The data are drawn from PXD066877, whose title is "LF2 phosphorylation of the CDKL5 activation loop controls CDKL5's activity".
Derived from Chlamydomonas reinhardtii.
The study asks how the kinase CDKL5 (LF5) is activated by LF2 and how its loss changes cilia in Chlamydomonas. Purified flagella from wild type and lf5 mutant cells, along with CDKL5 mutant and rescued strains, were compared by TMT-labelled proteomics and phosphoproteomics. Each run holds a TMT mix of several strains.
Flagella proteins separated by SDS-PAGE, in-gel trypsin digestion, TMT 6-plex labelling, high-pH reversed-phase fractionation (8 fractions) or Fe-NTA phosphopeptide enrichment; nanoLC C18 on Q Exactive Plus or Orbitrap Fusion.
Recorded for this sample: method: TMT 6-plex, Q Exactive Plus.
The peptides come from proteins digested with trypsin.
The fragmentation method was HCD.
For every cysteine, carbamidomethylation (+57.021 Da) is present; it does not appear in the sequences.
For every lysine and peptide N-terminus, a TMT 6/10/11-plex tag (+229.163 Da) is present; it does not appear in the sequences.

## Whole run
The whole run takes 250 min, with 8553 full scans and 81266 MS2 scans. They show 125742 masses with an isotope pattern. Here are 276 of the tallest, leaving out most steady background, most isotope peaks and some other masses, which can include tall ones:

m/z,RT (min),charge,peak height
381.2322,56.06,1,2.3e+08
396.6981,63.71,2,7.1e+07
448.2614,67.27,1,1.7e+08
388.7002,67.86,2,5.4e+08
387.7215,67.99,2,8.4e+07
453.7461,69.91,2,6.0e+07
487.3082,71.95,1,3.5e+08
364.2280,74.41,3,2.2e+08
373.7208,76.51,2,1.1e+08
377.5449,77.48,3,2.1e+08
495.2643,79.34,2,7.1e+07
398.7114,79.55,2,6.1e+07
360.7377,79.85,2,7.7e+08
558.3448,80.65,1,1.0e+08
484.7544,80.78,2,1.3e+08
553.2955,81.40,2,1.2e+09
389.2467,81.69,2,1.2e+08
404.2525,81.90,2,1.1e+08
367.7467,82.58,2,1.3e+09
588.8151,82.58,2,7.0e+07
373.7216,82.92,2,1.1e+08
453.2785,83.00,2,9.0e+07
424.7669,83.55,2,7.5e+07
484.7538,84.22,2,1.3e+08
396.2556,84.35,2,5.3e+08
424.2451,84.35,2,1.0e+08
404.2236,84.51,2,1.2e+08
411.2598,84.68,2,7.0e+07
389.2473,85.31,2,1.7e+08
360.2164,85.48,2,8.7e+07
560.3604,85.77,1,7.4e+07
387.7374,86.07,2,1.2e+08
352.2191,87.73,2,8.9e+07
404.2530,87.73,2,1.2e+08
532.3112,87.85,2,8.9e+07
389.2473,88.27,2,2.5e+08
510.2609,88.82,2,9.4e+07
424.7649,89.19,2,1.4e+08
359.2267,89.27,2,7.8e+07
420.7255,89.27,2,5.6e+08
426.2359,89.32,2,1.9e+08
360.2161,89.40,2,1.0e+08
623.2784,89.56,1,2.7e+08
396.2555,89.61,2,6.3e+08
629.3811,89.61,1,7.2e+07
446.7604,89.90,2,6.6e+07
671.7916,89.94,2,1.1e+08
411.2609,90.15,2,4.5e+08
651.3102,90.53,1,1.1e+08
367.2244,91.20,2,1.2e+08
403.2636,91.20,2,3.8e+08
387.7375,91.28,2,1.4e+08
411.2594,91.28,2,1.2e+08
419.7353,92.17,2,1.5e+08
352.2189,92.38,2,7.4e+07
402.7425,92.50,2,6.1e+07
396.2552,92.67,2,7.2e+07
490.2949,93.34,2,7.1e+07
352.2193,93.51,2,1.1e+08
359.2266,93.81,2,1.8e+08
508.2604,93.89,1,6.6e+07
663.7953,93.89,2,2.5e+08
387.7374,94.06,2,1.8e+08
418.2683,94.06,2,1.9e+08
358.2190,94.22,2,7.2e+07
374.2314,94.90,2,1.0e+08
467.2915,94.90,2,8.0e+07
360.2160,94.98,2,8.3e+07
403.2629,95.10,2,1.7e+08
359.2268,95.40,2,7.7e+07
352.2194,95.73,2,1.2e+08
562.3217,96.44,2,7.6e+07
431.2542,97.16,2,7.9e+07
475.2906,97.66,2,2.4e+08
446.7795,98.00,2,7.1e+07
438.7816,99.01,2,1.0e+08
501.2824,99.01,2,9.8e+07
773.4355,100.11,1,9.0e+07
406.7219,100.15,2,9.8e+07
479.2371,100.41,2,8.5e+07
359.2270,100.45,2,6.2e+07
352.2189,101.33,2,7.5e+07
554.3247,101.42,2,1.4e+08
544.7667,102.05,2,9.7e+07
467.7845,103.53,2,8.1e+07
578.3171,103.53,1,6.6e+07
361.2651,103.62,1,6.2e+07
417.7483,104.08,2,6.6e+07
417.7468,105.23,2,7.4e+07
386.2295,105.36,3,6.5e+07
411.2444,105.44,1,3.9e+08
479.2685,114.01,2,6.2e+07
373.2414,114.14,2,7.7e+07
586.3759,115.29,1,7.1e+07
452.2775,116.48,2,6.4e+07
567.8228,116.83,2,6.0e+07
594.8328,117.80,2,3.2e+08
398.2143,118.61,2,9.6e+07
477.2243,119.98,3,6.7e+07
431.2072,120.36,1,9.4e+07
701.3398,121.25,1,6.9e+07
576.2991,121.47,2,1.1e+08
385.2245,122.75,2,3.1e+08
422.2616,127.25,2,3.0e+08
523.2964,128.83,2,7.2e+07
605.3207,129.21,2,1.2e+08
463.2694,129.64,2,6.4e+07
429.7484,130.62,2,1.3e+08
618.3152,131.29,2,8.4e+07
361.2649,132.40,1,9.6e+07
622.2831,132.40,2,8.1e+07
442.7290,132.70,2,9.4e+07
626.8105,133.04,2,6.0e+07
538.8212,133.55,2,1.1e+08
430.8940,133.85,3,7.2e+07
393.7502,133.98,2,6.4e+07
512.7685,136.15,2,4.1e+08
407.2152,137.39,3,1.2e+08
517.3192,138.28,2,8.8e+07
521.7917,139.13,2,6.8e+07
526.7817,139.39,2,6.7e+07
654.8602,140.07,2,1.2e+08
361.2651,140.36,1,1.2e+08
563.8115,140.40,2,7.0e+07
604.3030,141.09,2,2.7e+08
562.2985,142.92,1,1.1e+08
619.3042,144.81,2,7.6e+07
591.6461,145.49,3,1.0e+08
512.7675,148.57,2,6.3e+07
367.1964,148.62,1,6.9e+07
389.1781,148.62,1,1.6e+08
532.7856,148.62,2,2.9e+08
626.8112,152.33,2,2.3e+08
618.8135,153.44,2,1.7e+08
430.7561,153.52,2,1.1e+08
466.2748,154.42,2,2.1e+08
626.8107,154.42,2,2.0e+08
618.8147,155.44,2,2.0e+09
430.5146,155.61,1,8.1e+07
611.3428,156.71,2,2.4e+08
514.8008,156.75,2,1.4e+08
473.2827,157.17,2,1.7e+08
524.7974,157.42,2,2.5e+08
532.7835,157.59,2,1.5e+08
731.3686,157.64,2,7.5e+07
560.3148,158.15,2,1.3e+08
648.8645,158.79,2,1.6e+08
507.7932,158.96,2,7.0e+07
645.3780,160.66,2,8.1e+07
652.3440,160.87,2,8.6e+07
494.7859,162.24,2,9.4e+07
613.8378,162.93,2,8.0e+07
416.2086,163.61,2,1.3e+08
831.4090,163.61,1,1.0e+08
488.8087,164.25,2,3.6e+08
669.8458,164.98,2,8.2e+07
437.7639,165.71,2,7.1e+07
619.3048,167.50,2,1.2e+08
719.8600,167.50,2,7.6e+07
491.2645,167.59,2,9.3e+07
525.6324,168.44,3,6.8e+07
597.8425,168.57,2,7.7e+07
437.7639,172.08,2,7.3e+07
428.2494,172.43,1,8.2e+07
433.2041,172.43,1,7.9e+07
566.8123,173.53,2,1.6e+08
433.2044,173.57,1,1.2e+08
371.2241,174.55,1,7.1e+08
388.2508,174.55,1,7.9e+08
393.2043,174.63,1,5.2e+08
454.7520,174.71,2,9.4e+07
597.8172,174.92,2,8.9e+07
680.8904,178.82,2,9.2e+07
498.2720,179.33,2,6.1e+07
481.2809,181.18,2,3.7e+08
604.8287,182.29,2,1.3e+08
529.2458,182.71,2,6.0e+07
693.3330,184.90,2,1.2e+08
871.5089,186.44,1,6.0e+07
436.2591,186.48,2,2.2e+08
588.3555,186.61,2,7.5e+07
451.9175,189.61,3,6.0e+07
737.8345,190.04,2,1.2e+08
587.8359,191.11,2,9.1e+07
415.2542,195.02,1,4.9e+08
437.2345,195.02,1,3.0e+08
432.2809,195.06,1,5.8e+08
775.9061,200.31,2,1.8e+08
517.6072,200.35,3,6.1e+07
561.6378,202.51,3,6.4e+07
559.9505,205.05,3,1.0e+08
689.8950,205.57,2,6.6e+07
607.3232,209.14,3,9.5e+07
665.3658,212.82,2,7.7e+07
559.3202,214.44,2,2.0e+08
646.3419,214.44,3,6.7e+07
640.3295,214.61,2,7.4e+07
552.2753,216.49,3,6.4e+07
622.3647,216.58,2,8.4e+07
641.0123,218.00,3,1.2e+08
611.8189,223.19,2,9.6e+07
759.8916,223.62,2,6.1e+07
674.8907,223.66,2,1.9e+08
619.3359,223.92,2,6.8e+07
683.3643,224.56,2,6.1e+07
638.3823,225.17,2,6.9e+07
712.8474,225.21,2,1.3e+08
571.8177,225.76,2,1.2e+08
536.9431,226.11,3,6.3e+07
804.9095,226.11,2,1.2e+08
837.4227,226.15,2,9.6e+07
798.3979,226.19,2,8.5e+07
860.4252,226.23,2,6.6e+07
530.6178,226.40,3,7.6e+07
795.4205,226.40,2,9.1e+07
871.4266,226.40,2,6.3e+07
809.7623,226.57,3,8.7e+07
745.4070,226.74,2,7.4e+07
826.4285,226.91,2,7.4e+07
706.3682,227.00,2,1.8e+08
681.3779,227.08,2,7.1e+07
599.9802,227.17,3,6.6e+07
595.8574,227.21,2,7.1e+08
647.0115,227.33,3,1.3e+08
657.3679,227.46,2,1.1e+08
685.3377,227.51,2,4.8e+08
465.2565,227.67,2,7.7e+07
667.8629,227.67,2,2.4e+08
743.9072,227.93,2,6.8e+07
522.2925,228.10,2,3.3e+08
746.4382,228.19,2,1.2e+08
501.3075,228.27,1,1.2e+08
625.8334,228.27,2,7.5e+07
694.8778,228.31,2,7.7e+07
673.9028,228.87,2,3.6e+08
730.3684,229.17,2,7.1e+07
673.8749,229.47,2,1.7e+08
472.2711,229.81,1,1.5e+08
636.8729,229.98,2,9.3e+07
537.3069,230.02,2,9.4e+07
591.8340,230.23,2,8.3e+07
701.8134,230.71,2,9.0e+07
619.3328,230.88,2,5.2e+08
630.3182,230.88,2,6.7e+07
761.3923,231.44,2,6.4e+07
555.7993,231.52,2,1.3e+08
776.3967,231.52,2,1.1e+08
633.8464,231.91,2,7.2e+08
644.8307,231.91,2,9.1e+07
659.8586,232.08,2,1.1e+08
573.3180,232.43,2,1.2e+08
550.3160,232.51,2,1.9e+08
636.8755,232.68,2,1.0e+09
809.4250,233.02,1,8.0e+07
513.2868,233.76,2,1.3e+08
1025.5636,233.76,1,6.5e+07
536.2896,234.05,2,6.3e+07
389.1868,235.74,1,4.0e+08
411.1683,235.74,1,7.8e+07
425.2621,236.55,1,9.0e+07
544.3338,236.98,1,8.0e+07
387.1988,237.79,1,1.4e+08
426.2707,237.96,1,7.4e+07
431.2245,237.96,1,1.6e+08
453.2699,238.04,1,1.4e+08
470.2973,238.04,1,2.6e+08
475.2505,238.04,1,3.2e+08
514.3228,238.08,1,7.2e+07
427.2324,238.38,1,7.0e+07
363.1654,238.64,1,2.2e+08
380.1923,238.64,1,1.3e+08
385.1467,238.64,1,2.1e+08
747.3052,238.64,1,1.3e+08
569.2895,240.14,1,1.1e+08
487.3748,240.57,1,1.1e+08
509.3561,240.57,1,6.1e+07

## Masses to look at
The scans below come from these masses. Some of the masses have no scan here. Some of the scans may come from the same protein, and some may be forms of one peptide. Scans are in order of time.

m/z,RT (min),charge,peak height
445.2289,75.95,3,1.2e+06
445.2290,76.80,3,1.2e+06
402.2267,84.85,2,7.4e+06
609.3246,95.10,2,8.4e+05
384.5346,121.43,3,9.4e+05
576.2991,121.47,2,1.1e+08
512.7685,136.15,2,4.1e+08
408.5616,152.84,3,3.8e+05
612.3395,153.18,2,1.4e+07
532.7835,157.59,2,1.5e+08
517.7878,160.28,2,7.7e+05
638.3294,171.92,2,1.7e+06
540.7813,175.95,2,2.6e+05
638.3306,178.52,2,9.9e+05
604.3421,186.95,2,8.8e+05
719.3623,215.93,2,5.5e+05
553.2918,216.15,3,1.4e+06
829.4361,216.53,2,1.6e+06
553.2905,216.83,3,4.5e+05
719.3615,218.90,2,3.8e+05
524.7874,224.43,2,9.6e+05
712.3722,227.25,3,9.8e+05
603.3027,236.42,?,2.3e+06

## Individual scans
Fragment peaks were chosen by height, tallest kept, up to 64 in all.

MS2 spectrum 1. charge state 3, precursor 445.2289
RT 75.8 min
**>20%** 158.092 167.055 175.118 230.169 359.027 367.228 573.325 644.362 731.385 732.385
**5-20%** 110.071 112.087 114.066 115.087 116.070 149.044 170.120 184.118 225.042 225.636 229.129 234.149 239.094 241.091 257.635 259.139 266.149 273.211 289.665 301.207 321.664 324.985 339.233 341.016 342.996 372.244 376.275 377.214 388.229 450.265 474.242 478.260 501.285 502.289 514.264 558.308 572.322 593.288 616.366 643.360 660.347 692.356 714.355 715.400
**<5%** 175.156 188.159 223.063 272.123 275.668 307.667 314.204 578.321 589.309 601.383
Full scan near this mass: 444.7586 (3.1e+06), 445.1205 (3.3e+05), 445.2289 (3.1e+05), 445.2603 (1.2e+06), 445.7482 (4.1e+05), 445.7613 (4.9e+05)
Interpreted peaks:
110.071	immonium H
112.087	immonium R-NH3
158.092	y1-NH3
175.118	y1
184.118	b1^2
230.169	tag ion
257.635	b2^2
259.139	y2-NH3
321.664	b3^2
339.233	a1
367.228	b1
377.214	y3
450.265	b2-CH4SO
478.260	y4
514.264	b2
578.321	b3-CH4SO
593.288	y5
692.356	y6
Assignment: HM[Oxidation]QVDTTTR, 95%
From: Uncharacterized protein (CHLRE_03g169750v5, A8IEU5)

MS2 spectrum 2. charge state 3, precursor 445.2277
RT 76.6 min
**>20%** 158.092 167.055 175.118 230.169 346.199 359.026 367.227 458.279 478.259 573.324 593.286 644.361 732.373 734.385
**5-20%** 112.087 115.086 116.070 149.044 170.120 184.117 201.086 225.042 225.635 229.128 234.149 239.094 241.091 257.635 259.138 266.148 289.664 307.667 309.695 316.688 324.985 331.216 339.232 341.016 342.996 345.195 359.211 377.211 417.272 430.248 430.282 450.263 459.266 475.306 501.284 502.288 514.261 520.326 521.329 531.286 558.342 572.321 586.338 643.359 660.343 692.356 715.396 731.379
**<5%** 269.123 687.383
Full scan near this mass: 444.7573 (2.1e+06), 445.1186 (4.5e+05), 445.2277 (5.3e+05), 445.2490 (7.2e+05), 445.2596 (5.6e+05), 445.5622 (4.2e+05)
Same precursor as scan 1. Recurring here: that scan's b1^2, b2, b2^2, y1, y3, y4, y5 and y6.
Interpreted peaks:
112.087	immonium R-NH3
158.092	y1-NH3
175.118	y1
184.117	b1^2
230.169	tag ion
257.635	b2^2
259.138	y2-NH3
339.232	a1
367.227	b1
377.211	y3
450.263	b2-CH4SO
478.259	y4
514.261	b2
593.286	y5
692.356	y6
Assignment: HM[Oxidation]QVDTTTR, 80%; alternatively another sequence or form, 20%
From: Uncharacterized protein (CHLRE_03g169750v5, A8IEU5), if the peptide is right

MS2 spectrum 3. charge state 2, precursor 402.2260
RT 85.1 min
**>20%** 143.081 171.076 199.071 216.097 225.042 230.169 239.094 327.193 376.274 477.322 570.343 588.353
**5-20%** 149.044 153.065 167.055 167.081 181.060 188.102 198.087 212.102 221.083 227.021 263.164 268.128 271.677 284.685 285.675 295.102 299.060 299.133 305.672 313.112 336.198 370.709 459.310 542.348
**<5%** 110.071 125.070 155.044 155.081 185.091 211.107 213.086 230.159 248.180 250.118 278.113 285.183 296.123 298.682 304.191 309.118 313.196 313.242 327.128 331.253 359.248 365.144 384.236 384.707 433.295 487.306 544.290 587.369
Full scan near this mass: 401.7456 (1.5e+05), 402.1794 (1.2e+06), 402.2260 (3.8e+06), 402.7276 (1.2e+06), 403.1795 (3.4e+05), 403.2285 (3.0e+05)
Interpreted peaks: no assignments
Assignment: none found

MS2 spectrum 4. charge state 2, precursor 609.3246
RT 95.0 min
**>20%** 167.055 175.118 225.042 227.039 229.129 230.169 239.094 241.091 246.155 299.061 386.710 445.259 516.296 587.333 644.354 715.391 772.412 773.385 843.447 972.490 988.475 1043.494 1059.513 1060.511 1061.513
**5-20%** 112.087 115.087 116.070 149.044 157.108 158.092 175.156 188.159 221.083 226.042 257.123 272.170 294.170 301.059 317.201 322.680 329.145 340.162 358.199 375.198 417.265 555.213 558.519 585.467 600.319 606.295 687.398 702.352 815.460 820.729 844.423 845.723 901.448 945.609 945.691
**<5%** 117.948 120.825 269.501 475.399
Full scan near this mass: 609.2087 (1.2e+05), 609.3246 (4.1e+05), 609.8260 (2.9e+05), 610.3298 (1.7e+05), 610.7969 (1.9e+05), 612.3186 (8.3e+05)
Interpreted peaks:
112.087	immonium R-NH3
157.108	y1-H2O
158.092	y1-NH3
175.118	y1
229.129	y2-NH3
230.169	tag ion
246.155	y2
257.123	internal AGAG
317.201	b1
329.145	internal AGAE
375.198	y3
417.265	a3
445.259	b3
516.296	b4
587.333	b5
600.319	parent-H2O^2
644.354	b6
687.398	a7
702.352	y8
715.391	b7
772.412	b8
773.385	y9
843.447	b9
844.423	y10
901.448	y11
972.490	b10
Assignment: SGAAAGAGAEAR, 99%
From: LisH domain-containing protein (CHLRE_06g301951v5, A0A2K3DR25)

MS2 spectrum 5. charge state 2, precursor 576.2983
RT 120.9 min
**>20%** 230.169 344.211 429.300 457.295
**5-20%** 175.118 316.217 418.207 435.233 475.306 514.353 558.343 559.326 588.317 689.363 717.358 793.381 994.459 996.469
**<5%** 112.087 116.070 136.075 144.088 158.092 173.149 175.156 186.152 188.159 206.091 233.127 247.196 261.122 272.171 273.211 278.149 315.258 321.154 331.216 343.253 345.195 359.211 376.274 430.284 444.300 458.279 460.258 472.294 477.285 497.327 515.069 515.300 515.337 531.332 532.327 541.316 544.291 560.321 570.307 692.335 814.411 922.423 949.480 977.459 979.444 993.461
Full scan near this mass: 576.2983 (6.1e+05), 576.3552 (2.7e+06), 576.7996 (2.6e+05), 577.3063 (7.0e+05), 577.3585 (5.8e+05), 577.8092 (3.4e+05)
Interpreted peaks:
112.087	immonium R-NH3
136.075	immonium Y
158.092	y1-NH3
175.118	y1
230.169	tag ion
321.154	y2-NH3
331.216	a1
359.211	b1
418.207	y3-NH3
435.233	y3
460.258	b2
560.321	a3
570.307	b3-H2O
588.317	b3
689.363	a4
692.335	y5
717.358	b4
793.381	y6
814.411	b5
Assignment: ETQEPYR, 99%
From: Parkin-co-regulated gene product (PACRG, B1B601)

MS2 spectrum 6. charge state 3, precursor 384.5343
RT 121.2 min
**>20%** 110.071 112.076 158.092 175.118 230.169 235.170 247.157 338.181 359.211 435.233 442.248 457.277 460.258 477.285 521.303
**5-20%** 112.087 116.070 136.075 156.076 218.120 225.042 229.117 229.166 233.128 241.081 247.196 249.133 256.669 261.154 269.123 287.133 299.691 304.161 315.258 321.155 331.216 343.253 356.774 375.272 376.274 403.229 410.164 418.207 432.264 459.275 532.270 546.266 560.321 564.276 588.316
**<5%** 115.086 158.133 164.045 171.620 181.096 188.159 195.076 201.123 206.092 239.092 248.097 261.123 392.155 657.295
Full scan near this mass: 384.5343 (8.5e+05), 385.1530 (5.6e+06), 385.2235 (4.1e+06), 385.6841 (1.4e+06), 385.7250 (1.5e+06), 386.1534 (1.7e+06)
The same neutral mass as scan 5, in a different charge state and at about the same time. The peaks in common include scan 5's b1, b2, b3, y1 and y3.
Interpreted peaks:
112.087	immonium R-NH3
136.075	immonium Y
158.092	y1-NH3
175.118	y1
218.120	y3^2
230.169	tag ion
321.155	y2-NH3
331.216	a1
338.181	y2
359.211	b1
418.207	y3-NH3
432.264	a2
435.233	y3
442.248	b2-H2O
460.258	b2
546.266	y4-H2O
560.321	a3
564.276	y4
588.316	b3
Assignment: ETQEPYR, 98%
From: Parkin-co-regulated gene product (PACRG, B1B601)

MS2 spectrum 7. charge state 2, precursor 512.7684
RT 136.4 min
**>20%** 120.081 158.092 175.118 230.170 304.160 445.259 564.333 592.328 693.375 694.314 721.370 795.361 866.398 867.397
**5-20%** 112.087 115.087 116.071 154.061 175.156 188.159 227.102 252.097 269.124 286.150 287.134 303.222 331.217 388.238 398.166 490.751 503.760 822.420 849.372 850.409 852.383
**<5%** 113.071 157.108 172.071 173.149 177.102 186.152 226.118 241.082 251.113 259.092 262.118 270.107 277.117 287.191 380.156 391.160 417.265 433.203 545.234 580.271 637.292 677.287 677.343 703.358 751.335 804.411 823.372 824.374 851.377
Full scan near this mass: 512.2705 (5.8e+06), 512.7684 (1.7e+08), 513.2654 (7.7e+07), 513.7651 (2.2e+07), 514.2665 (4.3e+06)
Interpreted peaks:
112.087	immonium R-NH3
120.081	immonium F
157.108	y1-H2O
158.092	y1-NH3
175.118	y1
230.170	tag ion
241.082	internal EE-H2O
259.092	internal EE
262.118	internal GGF
277.117	internal FE
286.150	y2-H2O
287.134	y2-NH3
303.222	a1
304.160	y2
331.217	b1
388.238	b2
391.160	internal GGFE
417.265	a3
433.203	y3
445.259	b3
503.760	parent-H2O^2
564.333	a4
580.271	y4
592.328	b4
637.292	y5
677.287	y6-NH3
693.375	a5
694.314	y6
703.358	b5-H2O
721.370	b5
822.420	a6
850.409	b6
Assignment: TGGFEER, 99%
From: Parkin-co-regulated gene product (PACRG, B1B601)

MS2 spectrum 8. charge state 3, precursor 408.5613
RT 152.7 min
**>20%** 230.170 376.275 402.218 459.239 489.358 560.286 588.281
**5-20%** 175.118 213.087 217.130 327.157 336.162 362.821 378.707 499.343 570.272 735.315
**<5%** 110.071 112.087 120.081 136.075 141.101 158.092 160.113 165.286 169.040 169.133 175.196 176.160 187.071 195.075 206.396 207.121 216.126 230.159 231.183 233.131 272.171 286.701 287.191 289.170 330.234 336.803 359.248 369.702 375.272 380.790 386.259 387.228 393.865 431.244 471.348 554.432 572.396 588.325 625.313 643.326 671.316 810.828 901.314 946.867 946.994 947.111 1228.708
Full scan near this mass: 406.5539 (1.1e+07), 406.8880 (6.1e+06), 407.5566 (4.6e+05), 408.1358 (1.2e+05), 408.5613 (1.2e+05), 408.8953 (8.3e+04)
Interpreted peaks:
187.071	internal GE
230.170	tag ion
287.191	b1
359.248	y1-NH3
376.275	y1
387.228	parent-CH4SO^3
402.218	b2
431.244	a3
459.239	b3
471.348	y2-H2O
489.358	y2
560.286	a4
570.272	b4-H2O
572.396	y3-CH4SO
588.281	b4
671.316	b5-CH4SO
735.315	b5
Assignment: GDGEM[Oxidation]IK, 99%
From: Parkin-co-regulated gene product (PACRG, B1B601)

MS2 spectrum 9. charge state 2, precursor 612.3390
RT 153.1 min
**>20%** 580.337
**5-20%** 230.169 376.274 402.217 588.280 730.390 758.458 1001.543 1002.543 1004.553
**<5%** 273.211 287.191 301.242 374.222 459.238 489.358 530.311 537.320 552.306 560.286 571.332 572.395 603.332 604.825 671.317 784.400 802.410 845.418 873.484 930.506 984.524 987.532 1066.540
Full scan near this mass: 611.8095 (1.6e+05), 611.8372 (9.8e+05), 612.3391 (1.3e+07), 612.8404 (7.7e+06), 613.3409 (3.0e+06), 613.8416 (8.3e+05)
The same neutral mass as scan 8, in a different charge state and at about the same time. Shared peaks include that scan's b1, b2, b3, b4, y1 and y2.
Interpreted peaks:
230.169	tag ion
287.191	b1
374.222	a2
376.274	y1
402.217	b2
459.238	b3
489.358	y2
560.286	a4
572.395	y3-CH4SO
580.337	parent-CH4SO^2
588.280	b4
603.332	parent-H2O^2
671.317	b5-CH4SO
758.458	y5-CH4SO
784.400	b6-CH4SO
873.484	y6-CH4SO
Assignment: GDGEM[Oxidation]IK, 90%
From: Parkin-co-regulated gene product (PACRG, B1B601)

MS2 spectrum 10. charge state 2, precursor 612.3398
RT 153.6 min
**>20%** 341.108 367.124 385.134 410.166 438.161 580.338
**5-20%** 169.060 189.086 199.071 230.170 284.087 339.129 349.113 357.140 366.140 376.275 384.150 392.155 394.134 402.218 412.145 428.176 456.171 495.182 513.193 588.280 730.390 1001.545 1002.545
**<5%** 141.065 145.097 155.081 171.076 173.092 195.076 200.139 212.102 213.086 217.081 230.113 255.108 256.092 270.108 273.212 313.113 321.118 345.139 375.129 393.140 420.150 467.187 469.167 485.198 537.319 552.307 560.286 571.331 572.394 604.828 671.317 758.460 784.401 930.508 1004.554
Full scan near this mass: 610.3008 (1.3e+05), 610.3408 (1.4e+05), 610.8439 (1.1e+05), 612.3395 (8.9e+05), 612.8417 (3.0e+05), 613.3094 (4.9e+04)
The same precursor as scan 9. The peaks in common include that scan's b2, b4 and y1.
Interpreted peaks:
230.170	tag ion
376.275	y1
402.218	b2
560.286	a4
572.394	y3-CH4SO
580.338	parent-CH4SO^2
588.280	b4
671.317	b5-CH4SO
758.460	y5-CH4SO
784.401	b6-CH4SO
Assignment: GDGEM[Oxidation]IK, 90%
From: Parkin-co-regulated gene product (PACRG, B1B601)

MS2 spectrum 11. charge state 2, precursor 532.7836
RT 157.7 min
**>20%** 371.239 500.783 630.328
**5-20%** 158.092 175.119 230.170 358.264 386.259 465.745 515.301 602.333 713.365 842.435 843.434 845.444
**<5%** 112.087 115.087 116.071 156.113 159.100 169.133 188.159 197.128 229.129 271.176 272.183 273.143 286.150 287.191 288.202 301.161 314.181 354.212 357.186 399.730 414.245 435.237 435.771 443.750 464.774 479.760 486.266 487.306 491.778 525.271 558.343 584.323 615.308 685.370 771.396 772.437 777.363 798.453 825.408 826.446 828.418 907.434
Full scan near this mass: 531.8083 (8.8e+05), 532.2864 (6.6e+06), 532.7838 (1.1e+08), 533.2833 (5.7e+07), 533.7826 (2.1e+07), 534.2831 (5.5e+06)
Interpreted peaks:
112.087	immonium R-NH3
158.092	y1-NH3
175.119	y1
230.170	tag ion
271.176	y2-NH3
287.191	b1
288.202	y2
358.264	a2
371.239	y3-CH4SO
386.259	b2
435.237	y3
486.266	y4-CH4SO
487.306	a3
500.783	parent-CH4SO^2
515.301	b3
602.333	a4
615.308	y5-CH4SO
630.328	b4
713.365	b5-CH4SO
777.363	b5
826.446	b6-CH4SO
Assignment: GVEDM[Oxidation]LR, 99%
From: Parkin-co-regulated gene product (PACRG, B1B601)

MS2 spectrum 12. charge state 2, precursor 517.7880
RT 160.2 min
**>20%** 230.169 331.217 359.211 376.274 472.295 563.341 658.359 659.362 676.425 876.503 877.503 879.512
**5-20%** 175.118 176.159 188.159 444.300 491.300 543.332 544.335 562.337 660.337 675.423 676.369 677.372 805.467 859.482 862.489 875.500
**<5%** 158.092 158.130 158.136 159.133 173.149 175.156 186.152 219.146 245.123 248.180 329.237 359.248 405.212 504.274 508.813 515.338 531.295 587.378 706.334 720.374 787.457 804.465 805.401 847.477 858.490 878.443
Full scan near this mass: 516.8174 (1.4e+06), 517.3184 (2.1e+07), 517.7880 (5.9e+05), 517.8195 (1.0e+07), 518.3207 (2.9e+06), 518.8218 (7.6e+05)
Interpreted peaks:
158.092	y1-NH3
175.118	y1
230.169	tag ion
245.123	y2-NH3
329.237	b1
504.274	y4
531.295	b3
660.337	b4
706.334	y6
Assignment: VSDELSR, 30%; alternatively another sequence or form, 70%
From: LisH domain-containing protein (CHLRE_06g301951v5, A0A2K3DR25), if the peptide is right

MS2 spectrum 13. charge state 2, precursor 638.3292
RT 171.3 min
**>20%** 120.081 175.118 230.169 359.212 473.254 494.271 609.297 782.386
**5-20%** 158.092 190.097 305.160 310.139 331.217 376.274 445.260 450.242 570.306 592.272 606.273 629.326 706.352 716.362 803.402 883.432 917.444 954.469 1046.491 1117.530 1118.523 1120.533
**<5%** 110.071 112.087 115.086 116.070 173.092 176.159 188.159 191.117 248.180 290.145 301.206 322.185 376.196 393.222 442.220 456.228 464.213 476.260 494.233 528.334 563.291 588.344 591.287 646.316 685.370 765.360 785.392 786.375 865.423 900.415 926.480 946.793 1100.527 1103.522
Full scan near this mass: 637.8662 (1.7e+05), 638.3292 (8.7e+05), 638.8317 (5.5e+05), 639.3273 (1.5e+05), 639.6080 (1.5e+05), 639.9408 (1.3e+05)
Interpreted peaks:
112.087	immonium R-NH3
120.081	immonium F
158.092	y1-NH3
173.092	internal TA
175.118	y1
230.169	tag ion
305.160	y2-NH3
310.139	internal PPN[Deamidated]
322.185	y2
331.217	a1
359.212	b1
376.196	y3-NH3
393.222	y3
445.260	a2
456.228	b2-NH3
473.254	b2
476.260	y4-H2O
494.271	y4
570.306	b3
591.287	y5-H2O
592.272	y5-NH3
609.297	y5
629.326	parent-H2O^2
706.352	y6
765.360	b5-NH3
782.386	b5
785.392	y7-H2O
786.375	y7-NH3
803.402	y7
865.423	b6-H2O
883.432	b6
900.415	y8-NH3
917.444	y8
926.480	a7
954.469	b7
Assignment: ENPPN[Deamidated]TAFR, 99%
From: Parkin-co-regulated gene product (PACRG, B1B601)

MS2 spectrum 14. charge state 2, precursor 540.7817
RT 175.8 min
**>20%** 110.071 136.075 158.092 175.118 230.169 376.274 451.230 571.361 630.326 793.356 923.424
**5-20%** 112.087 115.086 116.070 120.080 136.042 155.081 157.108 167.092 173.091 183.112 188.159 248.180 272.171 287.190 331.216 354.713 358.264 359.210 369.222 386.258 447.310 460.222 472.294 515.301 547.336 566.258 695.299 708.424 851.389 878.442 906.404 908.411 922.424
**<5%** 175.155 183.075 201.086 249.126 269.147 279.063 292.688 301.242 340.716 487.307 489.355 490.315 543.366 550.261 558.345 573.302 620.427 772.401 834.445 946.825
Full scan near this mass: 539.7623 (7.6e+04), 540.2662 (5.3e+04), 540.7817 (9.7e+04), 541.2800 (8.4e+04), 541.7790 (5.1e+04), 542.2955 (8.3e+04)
Relative to scan 11, this peptide measures about 16.00 Da heavier. Recurring here: scan 11's b1, b2, b3, b4 and y1. Moved by the same mass: scan 11's b5 to 793.356, y3 to 451.230.
Interpreted peaks:
112.087	immonium R-NH3
157.108	y1-H2O
158.092	y1-NH3
175.118	y1
230.169	tag ion
287.190	b1
358.264	a2
386.258	b2
451.230	y3
487.307	a3
515.301	b3
566.258	y4
630.326	b4
695.299	y5
793.356	b5
Assignment: GVEDM[Dioxidation]LR, 90%
From: Parkin-co-regulated gene product (PACRG, B1B601)

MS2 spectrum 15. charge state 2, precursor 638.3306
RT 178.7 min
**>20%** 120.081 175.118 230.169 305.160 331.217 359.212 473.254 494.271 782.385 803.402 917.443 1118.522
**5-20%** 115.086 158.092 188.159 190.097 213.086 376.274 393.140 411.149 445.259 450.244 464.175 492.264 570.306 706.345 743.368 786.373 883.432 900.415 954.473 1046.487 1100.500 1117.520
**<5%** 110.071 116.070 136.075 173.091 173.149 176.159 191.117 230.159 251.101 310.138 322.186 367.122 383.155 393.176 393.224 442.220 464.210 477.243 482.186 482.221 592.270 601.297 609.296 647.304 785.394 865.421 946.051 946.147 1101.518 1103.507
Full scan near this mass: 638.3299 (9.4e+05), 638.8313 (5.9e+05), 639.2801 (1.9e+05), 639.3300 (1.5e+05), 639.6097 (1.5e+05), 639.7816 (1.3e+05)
The same precursor as scan 13, but 7 min later. Shared peaks include scan 13's y1, y2, y3, y4, y5, y6, y7 and y8.
Interpreted peaks:
120.081	immonium F
158.092	y1-NH3
173.091	internal TA
175.118	y1
213.086	internal PN[Deamidated]
230.169	tag ion
305.160	y2-NH3
310.138	internal PPN[Deamidated]
322.186	y2
331.217	a1
359.212	b1
393.224	y3
445.259	a2
473.254	b2
477.243	y4-NH3
482.221	internal PPN[Deamidated]TA
494.271	y4
570.306	b3
592.270	y5-NH3
609.296	y5
706.345	y6
782.385	b5
785.394	y7-H2O
786.373	y7-NH3
803.402	y7
865.421	b6-H2O
883.432	b6
900.415	y8-NH3
917.443	y8
954.473	b7
Assignment: ENPPN[Deamidated]TAFR, 99%
From: Parkin-co-regulated gene product (PACRG, B1B601)

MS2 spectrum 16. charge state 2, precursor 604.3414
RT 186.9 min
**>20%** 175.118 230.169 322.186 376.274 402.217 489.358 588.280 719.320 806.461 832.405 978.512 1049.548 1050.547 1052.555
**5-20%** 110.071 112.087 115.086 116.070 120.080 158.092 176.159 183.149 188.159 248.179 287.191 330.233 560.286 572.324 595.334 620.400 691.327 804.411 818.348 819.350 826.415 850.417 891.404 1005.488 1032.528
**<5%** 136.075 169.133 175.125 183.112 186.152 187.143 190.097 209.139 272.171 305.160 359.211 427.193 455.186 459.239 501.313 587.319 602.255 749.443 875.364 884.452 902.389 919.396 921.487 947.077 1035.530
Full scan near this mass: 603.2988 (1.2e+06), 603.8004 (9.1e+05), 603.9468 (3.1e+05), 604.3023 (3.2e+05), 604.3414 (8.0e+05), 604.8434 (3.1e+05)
Relative to scan 8, the neutral mass is about 15.99 Da lighter. The peaks in common include that scan's b1, b2, b3, b4, y1 and y2. Moved by the same mass: that scan's b5 to 719.320.
Interpreted peaks:
230.169	tag ion
287.191	b1
376.274	y1
402.217	b2
459.239	b3
489.358	y2
560.286	a4
588.280	b4
595.334	parent-H2O^2
620.400	y3
691.327	a5
719.320	b5
749.443	y4
804.411	a6
806.461	y5
832.405	b6
921.487	y6
Assignment: GDGEMIK, 99%
From: Parkin-co-regulated gene product (PACRG, B1B601)

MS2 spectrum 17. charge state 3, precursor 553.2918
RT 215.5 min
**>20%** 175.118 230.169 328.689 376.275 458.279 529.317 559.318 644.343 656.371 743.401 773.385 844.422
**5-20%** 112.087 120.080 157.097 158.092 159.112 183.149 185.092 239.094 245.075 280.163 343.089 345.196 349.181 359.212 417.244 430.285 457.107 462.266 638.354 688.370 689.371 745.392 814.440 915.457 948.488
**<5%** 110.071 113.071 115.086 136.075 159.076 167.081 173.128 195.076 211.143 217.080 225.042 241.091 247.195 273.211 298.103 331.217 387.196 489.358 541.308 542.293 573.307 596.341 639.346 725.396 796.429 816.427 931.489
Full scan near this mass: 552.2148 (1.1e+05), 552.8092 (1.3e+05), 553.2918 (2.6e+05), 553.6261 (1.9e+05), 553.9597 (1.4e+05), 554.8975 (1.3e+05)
Interpreted peaks:
112.087	immonium R-NH3
157.097	internal SP-CO
158.092	y1-NH3
159.076	internal AS
167.081	internal SP-H2O
175.118	y1
183.149	internal PI-CO
185.092	internal SP
211.143	internal PI
217.080	internal DE-CO
230.169	tag ion
245.075	internal DE
280.163	y5^2
328.689	y6^2
345.196	b1
349.181	y3
430.285	a2
458.279	b2
462.266	y4
529.317	b3
541.308	y5-H2O
542.293	y5-NH3
559.318	y5
638.354	y6-H2O
639.346	y6-NH3
644.343	b4
656.371	y6
725.396	y7-H2O
743.401	y7
745.392	a5
773.385	b5
796.429	y8-H2O
814.440	y8
816.427	a6
844.422	b6
915.457	b7
Assignment: DIADEAASPPISSR, 99%
From: Uncharacterized protein (CHLRE_03g169750v5, A8IEU5)

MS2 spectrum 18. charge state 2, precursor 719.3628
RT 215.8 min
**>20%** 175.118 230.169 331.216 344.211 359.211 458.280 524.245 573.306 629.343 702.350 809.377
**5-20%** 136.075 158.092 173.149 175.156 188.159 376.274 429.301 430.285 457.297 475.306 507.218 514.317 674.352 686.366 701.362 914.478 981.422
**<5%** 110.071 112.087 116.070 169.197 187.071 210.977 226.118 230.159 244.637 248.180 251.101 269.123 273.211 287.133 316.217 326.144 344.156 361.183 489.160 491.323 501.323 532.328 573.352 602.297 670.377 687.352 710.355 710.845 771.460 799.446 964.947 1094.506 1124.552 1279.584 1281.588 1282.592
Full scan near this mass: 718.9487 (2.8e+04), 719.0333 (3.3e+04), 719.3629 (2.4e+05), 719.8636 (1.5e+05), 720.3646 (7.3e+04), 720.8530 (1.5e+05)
Interpreted peaks:
112.087	immonium R-NH3
136.075	immonium Y
158.092	y1-NH3
175.118	y1
230.169	tag ion
287.133	y2-NH3
316.217	a1
344.156	y3-NH3
344.211	b1
361.183	y3
429.301	a2
457.297	b2
507.218	y4-NH3
514.317	b3
524.245	y4
629.343	b4
686.366	b5
710.355	parent-H2O^2
710.845	parent-NH3^2
799.446	b6
809.377	y7
914.478	b7
981.422	y9
1094.506	y10
Assignment: NLGDGIDYGQ[Deamidated]R, 99%
From: Parkin-co-regulated gene product (PACRG, B1B601)

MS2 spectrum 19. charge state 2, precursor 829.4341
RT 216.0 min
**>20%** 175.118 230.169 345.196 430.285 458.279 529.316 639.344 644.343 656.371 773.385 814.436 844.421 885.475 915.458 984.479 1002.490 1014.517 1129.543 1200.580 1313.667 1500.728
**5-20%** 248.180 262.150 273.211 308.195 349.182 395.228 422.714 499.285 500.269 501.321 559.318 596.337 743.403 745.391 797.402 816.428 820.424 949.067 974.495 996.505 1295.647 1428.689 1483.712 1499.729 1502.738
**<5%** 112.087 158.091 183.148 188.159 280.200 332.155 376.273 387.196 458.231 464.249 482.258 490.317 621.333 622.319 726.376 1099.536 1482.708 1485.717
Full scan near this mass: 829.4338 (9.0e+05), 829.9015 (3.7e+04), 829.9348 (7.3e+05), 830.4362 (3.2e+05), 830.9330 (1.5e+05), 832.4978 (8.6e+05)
Same neutral mass as scan 17, at another charge and at about the same time. Recurring here: that scan's b6, b7, y1, y3, y5, y6, y7 and y8.
Interpreted peaks:
112.087	immonium R-NH3
158.091	y1-NH3
175.118	y1
230.169	tag ion
262.150	y2
308.195	internal PPI
332.155	y3-NH3
345.196	b1
349.182	y3
395.228	internal SPPI
430.285	a2
458.279	b2
482.258	internal PPISS
501.321	a3
529.316	b3
559.318	y5
639.344	y6-NH3
644.343	b4
656.371	y6
726.376	y7-NH3
743.403	y7
745.391	a5
773.385	b5
814.436	y8
816.428	a6
820.424	parent-H2O^2
844.421	b6
885.475	y9
915.458	b7
974.495	a8
984.479	b8-H2O
996.505	y10-H2O
1002.490	b8
1014.517	y10
1099.536	b9
1129.543	y11
1200.580	y12
1295.647	y13-H2O
1313.667	y13
Assignment: DIADEAASPPISSR, 99%
From: Uncharacterized protein (CHLRE_03g169750v5, A8IEU5)

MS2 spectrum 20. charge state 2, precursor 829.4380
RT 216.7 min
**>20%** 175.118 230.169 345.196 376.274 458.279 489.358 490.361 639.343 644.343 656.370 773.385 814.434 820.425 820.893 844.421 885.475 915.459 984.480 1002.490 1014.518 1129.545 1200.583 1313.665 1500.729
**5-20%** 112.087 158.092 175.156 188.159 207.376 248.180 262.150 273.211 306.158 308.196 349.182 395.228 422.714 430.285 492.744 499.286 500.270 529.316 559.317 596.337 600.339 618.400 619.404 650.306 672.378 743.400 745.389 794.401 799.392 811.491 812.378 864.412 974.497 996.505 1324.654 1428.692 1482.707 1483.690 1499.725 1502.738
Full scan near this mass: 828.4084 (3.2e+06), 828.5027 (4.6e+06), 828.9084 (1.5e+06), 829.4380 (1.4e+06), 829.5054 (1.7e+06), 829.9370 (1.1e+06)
The same precursor as scan 19. Shared peaks include scan 19's y6, y7, y8, y9, y10, y11, y12 and y13.
Interpreted peaks:
112.087	immonium R-NH3
158.092	y1-NH3
175.118	y1
230.169	tag ion
262.150	y2
308.196	internal PPI
345.196	b1
349.182	y3
395.228	internal SPPI
430.285	a2
458.279	b2
529.316	b3
559.317	y5
639.343	y6-NH3
644.343	b4
656.370	y6
743.400	y7
745.389	a5
773.385	b5
814.434	y8
820.425	parent-H2O^2
844.421	b6
885.475	y9
915.459	b7
974.497	a8
984.480	b8-H2O
996.505	y10-H2O
1002.490	b8
1014.518	y10
1129.545	y11
1200.583	y12
1313.665	y13
Assignment: DIADEAASPPISSR, 90%
From: Uncharacterized protein (CHLRE_03g169750v5, A8IEU5)

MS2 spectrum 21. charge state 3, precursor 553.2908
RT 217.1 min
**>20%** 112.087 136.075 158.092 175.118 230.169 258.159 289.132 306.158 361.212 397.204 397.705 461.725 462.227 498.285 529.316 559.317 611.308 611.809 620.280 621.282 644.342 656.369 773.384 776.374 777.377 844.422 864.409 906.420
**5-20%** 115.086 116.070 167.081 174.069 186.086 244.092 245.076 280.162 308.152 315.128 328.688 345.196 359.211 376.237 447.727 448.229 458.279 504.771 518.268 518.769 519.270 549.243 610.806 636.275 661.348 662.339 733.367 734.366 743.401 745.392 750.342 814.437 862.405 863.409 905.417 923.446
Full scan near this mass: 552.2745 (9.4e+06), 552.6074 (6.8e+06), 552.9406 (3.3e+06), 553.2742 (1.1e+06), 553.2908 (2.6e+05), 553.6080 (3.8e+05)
The same precursor as scan 17, but 2 min later. The peaks in common include scan 17's b6, y1, y5, y5^2, y6, y6^2, y7 and y8.
Interpreted peaks:
112.087	immonium R-NH3
158.092	y1-NH3
175.118	y1
230.169	tag ion
280.162	y5^2
328.688	y6^2
345.196	b1
458.279	b2
529.316	b3
559.317	y5
644.342	b4
656.369	y6
743.401	y7
745.392	a5
773.384	b5
814.437	y8
844.422	b6
Assignment: DIADEAASPPISSR, 99%
From: Uncharacterized protein (CHLRE_03g169750v5, A8IEU5)
Another precursor seems to contribute: ERYDEIANEMR, charge 3, m/z 552.27; its peaks: y2 306.158, y4 549.243, y5 620.280, y6 733.367, y7 862.405

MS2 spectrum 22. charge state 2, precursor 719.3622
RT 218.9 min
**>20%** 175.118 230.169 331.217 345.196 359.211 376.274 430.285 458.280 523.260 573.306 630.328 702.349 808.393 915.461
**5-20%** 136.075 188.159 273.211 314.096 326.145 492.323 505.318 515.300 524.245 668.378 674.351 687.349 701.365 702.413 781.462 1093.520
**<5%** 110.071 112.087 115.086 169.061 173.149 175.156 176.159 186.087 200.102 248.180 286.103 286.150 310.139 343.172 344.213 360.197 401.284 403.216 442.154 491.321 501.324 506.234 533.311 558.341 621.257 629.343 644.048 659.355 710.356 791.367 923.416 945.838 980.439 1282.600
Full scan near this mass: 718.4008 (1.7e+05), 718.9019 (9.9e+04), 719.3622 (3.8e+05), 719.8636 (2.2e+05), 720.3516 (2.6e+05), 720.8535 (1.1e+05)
Interpreted peaks:
112.087	immonium R-NH3
136.075	immonium Y
175.118	y1
186.087	internal GQ
230.169	tag ion
286.150	y2-NH3
343.172	y3-NH3
345.196	b1
360.197	y3
430.285	a2
458.280	b2
506.234	y4-NH3
515.300	b3
523.260	y4
621.257	y5-NH3
630.328	b4
659.355	a5
687.349	b5
710.356	parent-H2O^2
791.367	y7-NH3
808.393	y7
915.461	b7
923.416	y8
980.439	y9
1093.520	y10
Assignment: N[Deamidated]LGDGIDYGQR, 99%
From: Parkin-co-regulated gene product (PACRG, B1B601)

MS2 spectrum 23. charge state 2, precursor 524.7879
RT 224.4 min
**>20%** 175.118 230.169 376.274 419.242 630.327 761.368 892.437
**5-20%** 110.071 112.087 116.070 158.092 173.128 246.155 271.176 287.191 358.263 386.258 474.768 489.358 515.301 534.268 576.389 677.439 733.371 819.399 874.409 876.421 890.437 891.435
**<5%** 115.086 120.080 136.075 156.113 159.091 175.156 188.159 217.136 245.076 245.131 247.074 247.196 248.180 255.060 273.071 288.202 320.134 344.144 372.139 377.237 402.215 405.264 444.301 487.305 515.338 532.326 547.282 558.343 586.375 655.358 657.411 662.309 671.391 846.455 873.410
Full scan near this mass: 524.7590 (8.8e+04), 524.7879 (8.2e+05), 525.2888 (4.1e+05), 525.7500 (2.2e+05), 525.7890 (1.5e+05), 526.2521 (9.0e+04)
Relative to scan 11, this peptide measures about 15.99 Da lighter. Recurring here: that scan's b1, b2, b3, b4, y1 and y2. Shifted by that mass: that scan's b5 to 761.368, y3 to 419.242.
Interpreted peaks:
112.087	immonium R-NH3
158.092	y1-NH3
175.118	y1
217.136	internal ML-CO
230.169	tag ion
245.076	internal ED
245.131	internal ML
247.074	internal DM
271.176	y2-NH3
287.191	b1
288.202	y2
344.144	internal VED
358.263	a2
386.258	b2
402.215	y3-NH3
419.242	y3
487.305	a3
515.301	b3
534.268	y4
630.327	b4
733.371	a5
761.368	b5
Assignment: GVEDMLR, 98%
From: Parkin-co-regulated gene product (PACRG, B1B601)

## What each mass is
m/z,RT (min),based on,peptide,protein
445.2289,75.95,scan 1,HM[Oxidation]QVDTTTR,Uncharacterized protein (A8IEU5)
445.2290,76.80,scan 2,HM[Oxidation]QVDTTTR (uncertain),"Uncharacterized protein (A8IEU5), if the peptide is right"
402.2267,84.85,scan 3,no label,-
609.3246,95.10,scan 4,SGAAAGAGAEAR,LisH domain-containing protein (A0A2K3DR25)
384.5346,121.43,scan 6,ETQEPYR,PACRG
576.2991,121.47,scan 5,ETQEPYR,PACRG
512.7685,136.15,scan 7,TGGFEER,PACRG
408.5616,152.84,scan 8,GDGEM[Oxidation]IK,PACRG
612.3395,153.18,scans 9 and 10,GDGEM[Oxidation]IK,PACRG
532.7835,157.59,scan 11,GVEDM[Oxidation]LR,PACRG
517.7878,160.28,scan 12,VSDELSR (only a guess),"LisH domain-containing protein (A0A2K3DR25), if the peptide is right"
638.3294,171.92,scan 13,ENPPN[Deamidated]TAFR,PACRG
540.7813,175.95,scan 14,GVEDM[Dioxidation]LR,PACRG
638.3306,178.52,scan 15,ENPPN[Deamidated]TAFR,PACRG
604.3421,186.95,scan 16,GDGEMIK,PACRG
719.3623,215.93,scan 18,NLGDGIDYGQ[Deamidated]R,PACRG
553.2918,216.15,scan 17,DIADEAASPPISSR,Uncharacterized protein (A8IEU5)
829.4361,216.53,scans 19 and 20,DIADEAASPPISSR,Uncharacterized protein (A8IEU5)
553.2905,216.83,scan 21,DIADEAASPPISSR,Uncharacterized protein (A8IEU5)
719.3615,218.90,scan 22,N[Deamidated]LGDGIDYGQR,PACRG
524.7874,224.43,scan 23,GVEDMLR,PACRG
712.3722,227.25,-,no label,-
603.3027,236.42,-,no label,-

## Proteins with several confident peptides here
- Scans 1, 17, 19, 20 and 21: 2 peptides of Uncharacterized protein (CHLRE_03g169750v5, A8IEU5). These scans cover residues 66-74 and 184-197 of its 606 residues. Scan 2 may belong here too.
- Scans 5, 6, 7, 8, 9, 10, 11, 13, 14, 15, 16, 18, 22 and 23: 6 peptides of Parkin-co-regulated gene product (PACRG, B1B601). These scans cover residues 85-91, 94-100, 114-122, 167-173, 179-185 and 255-265 of its 307 residues.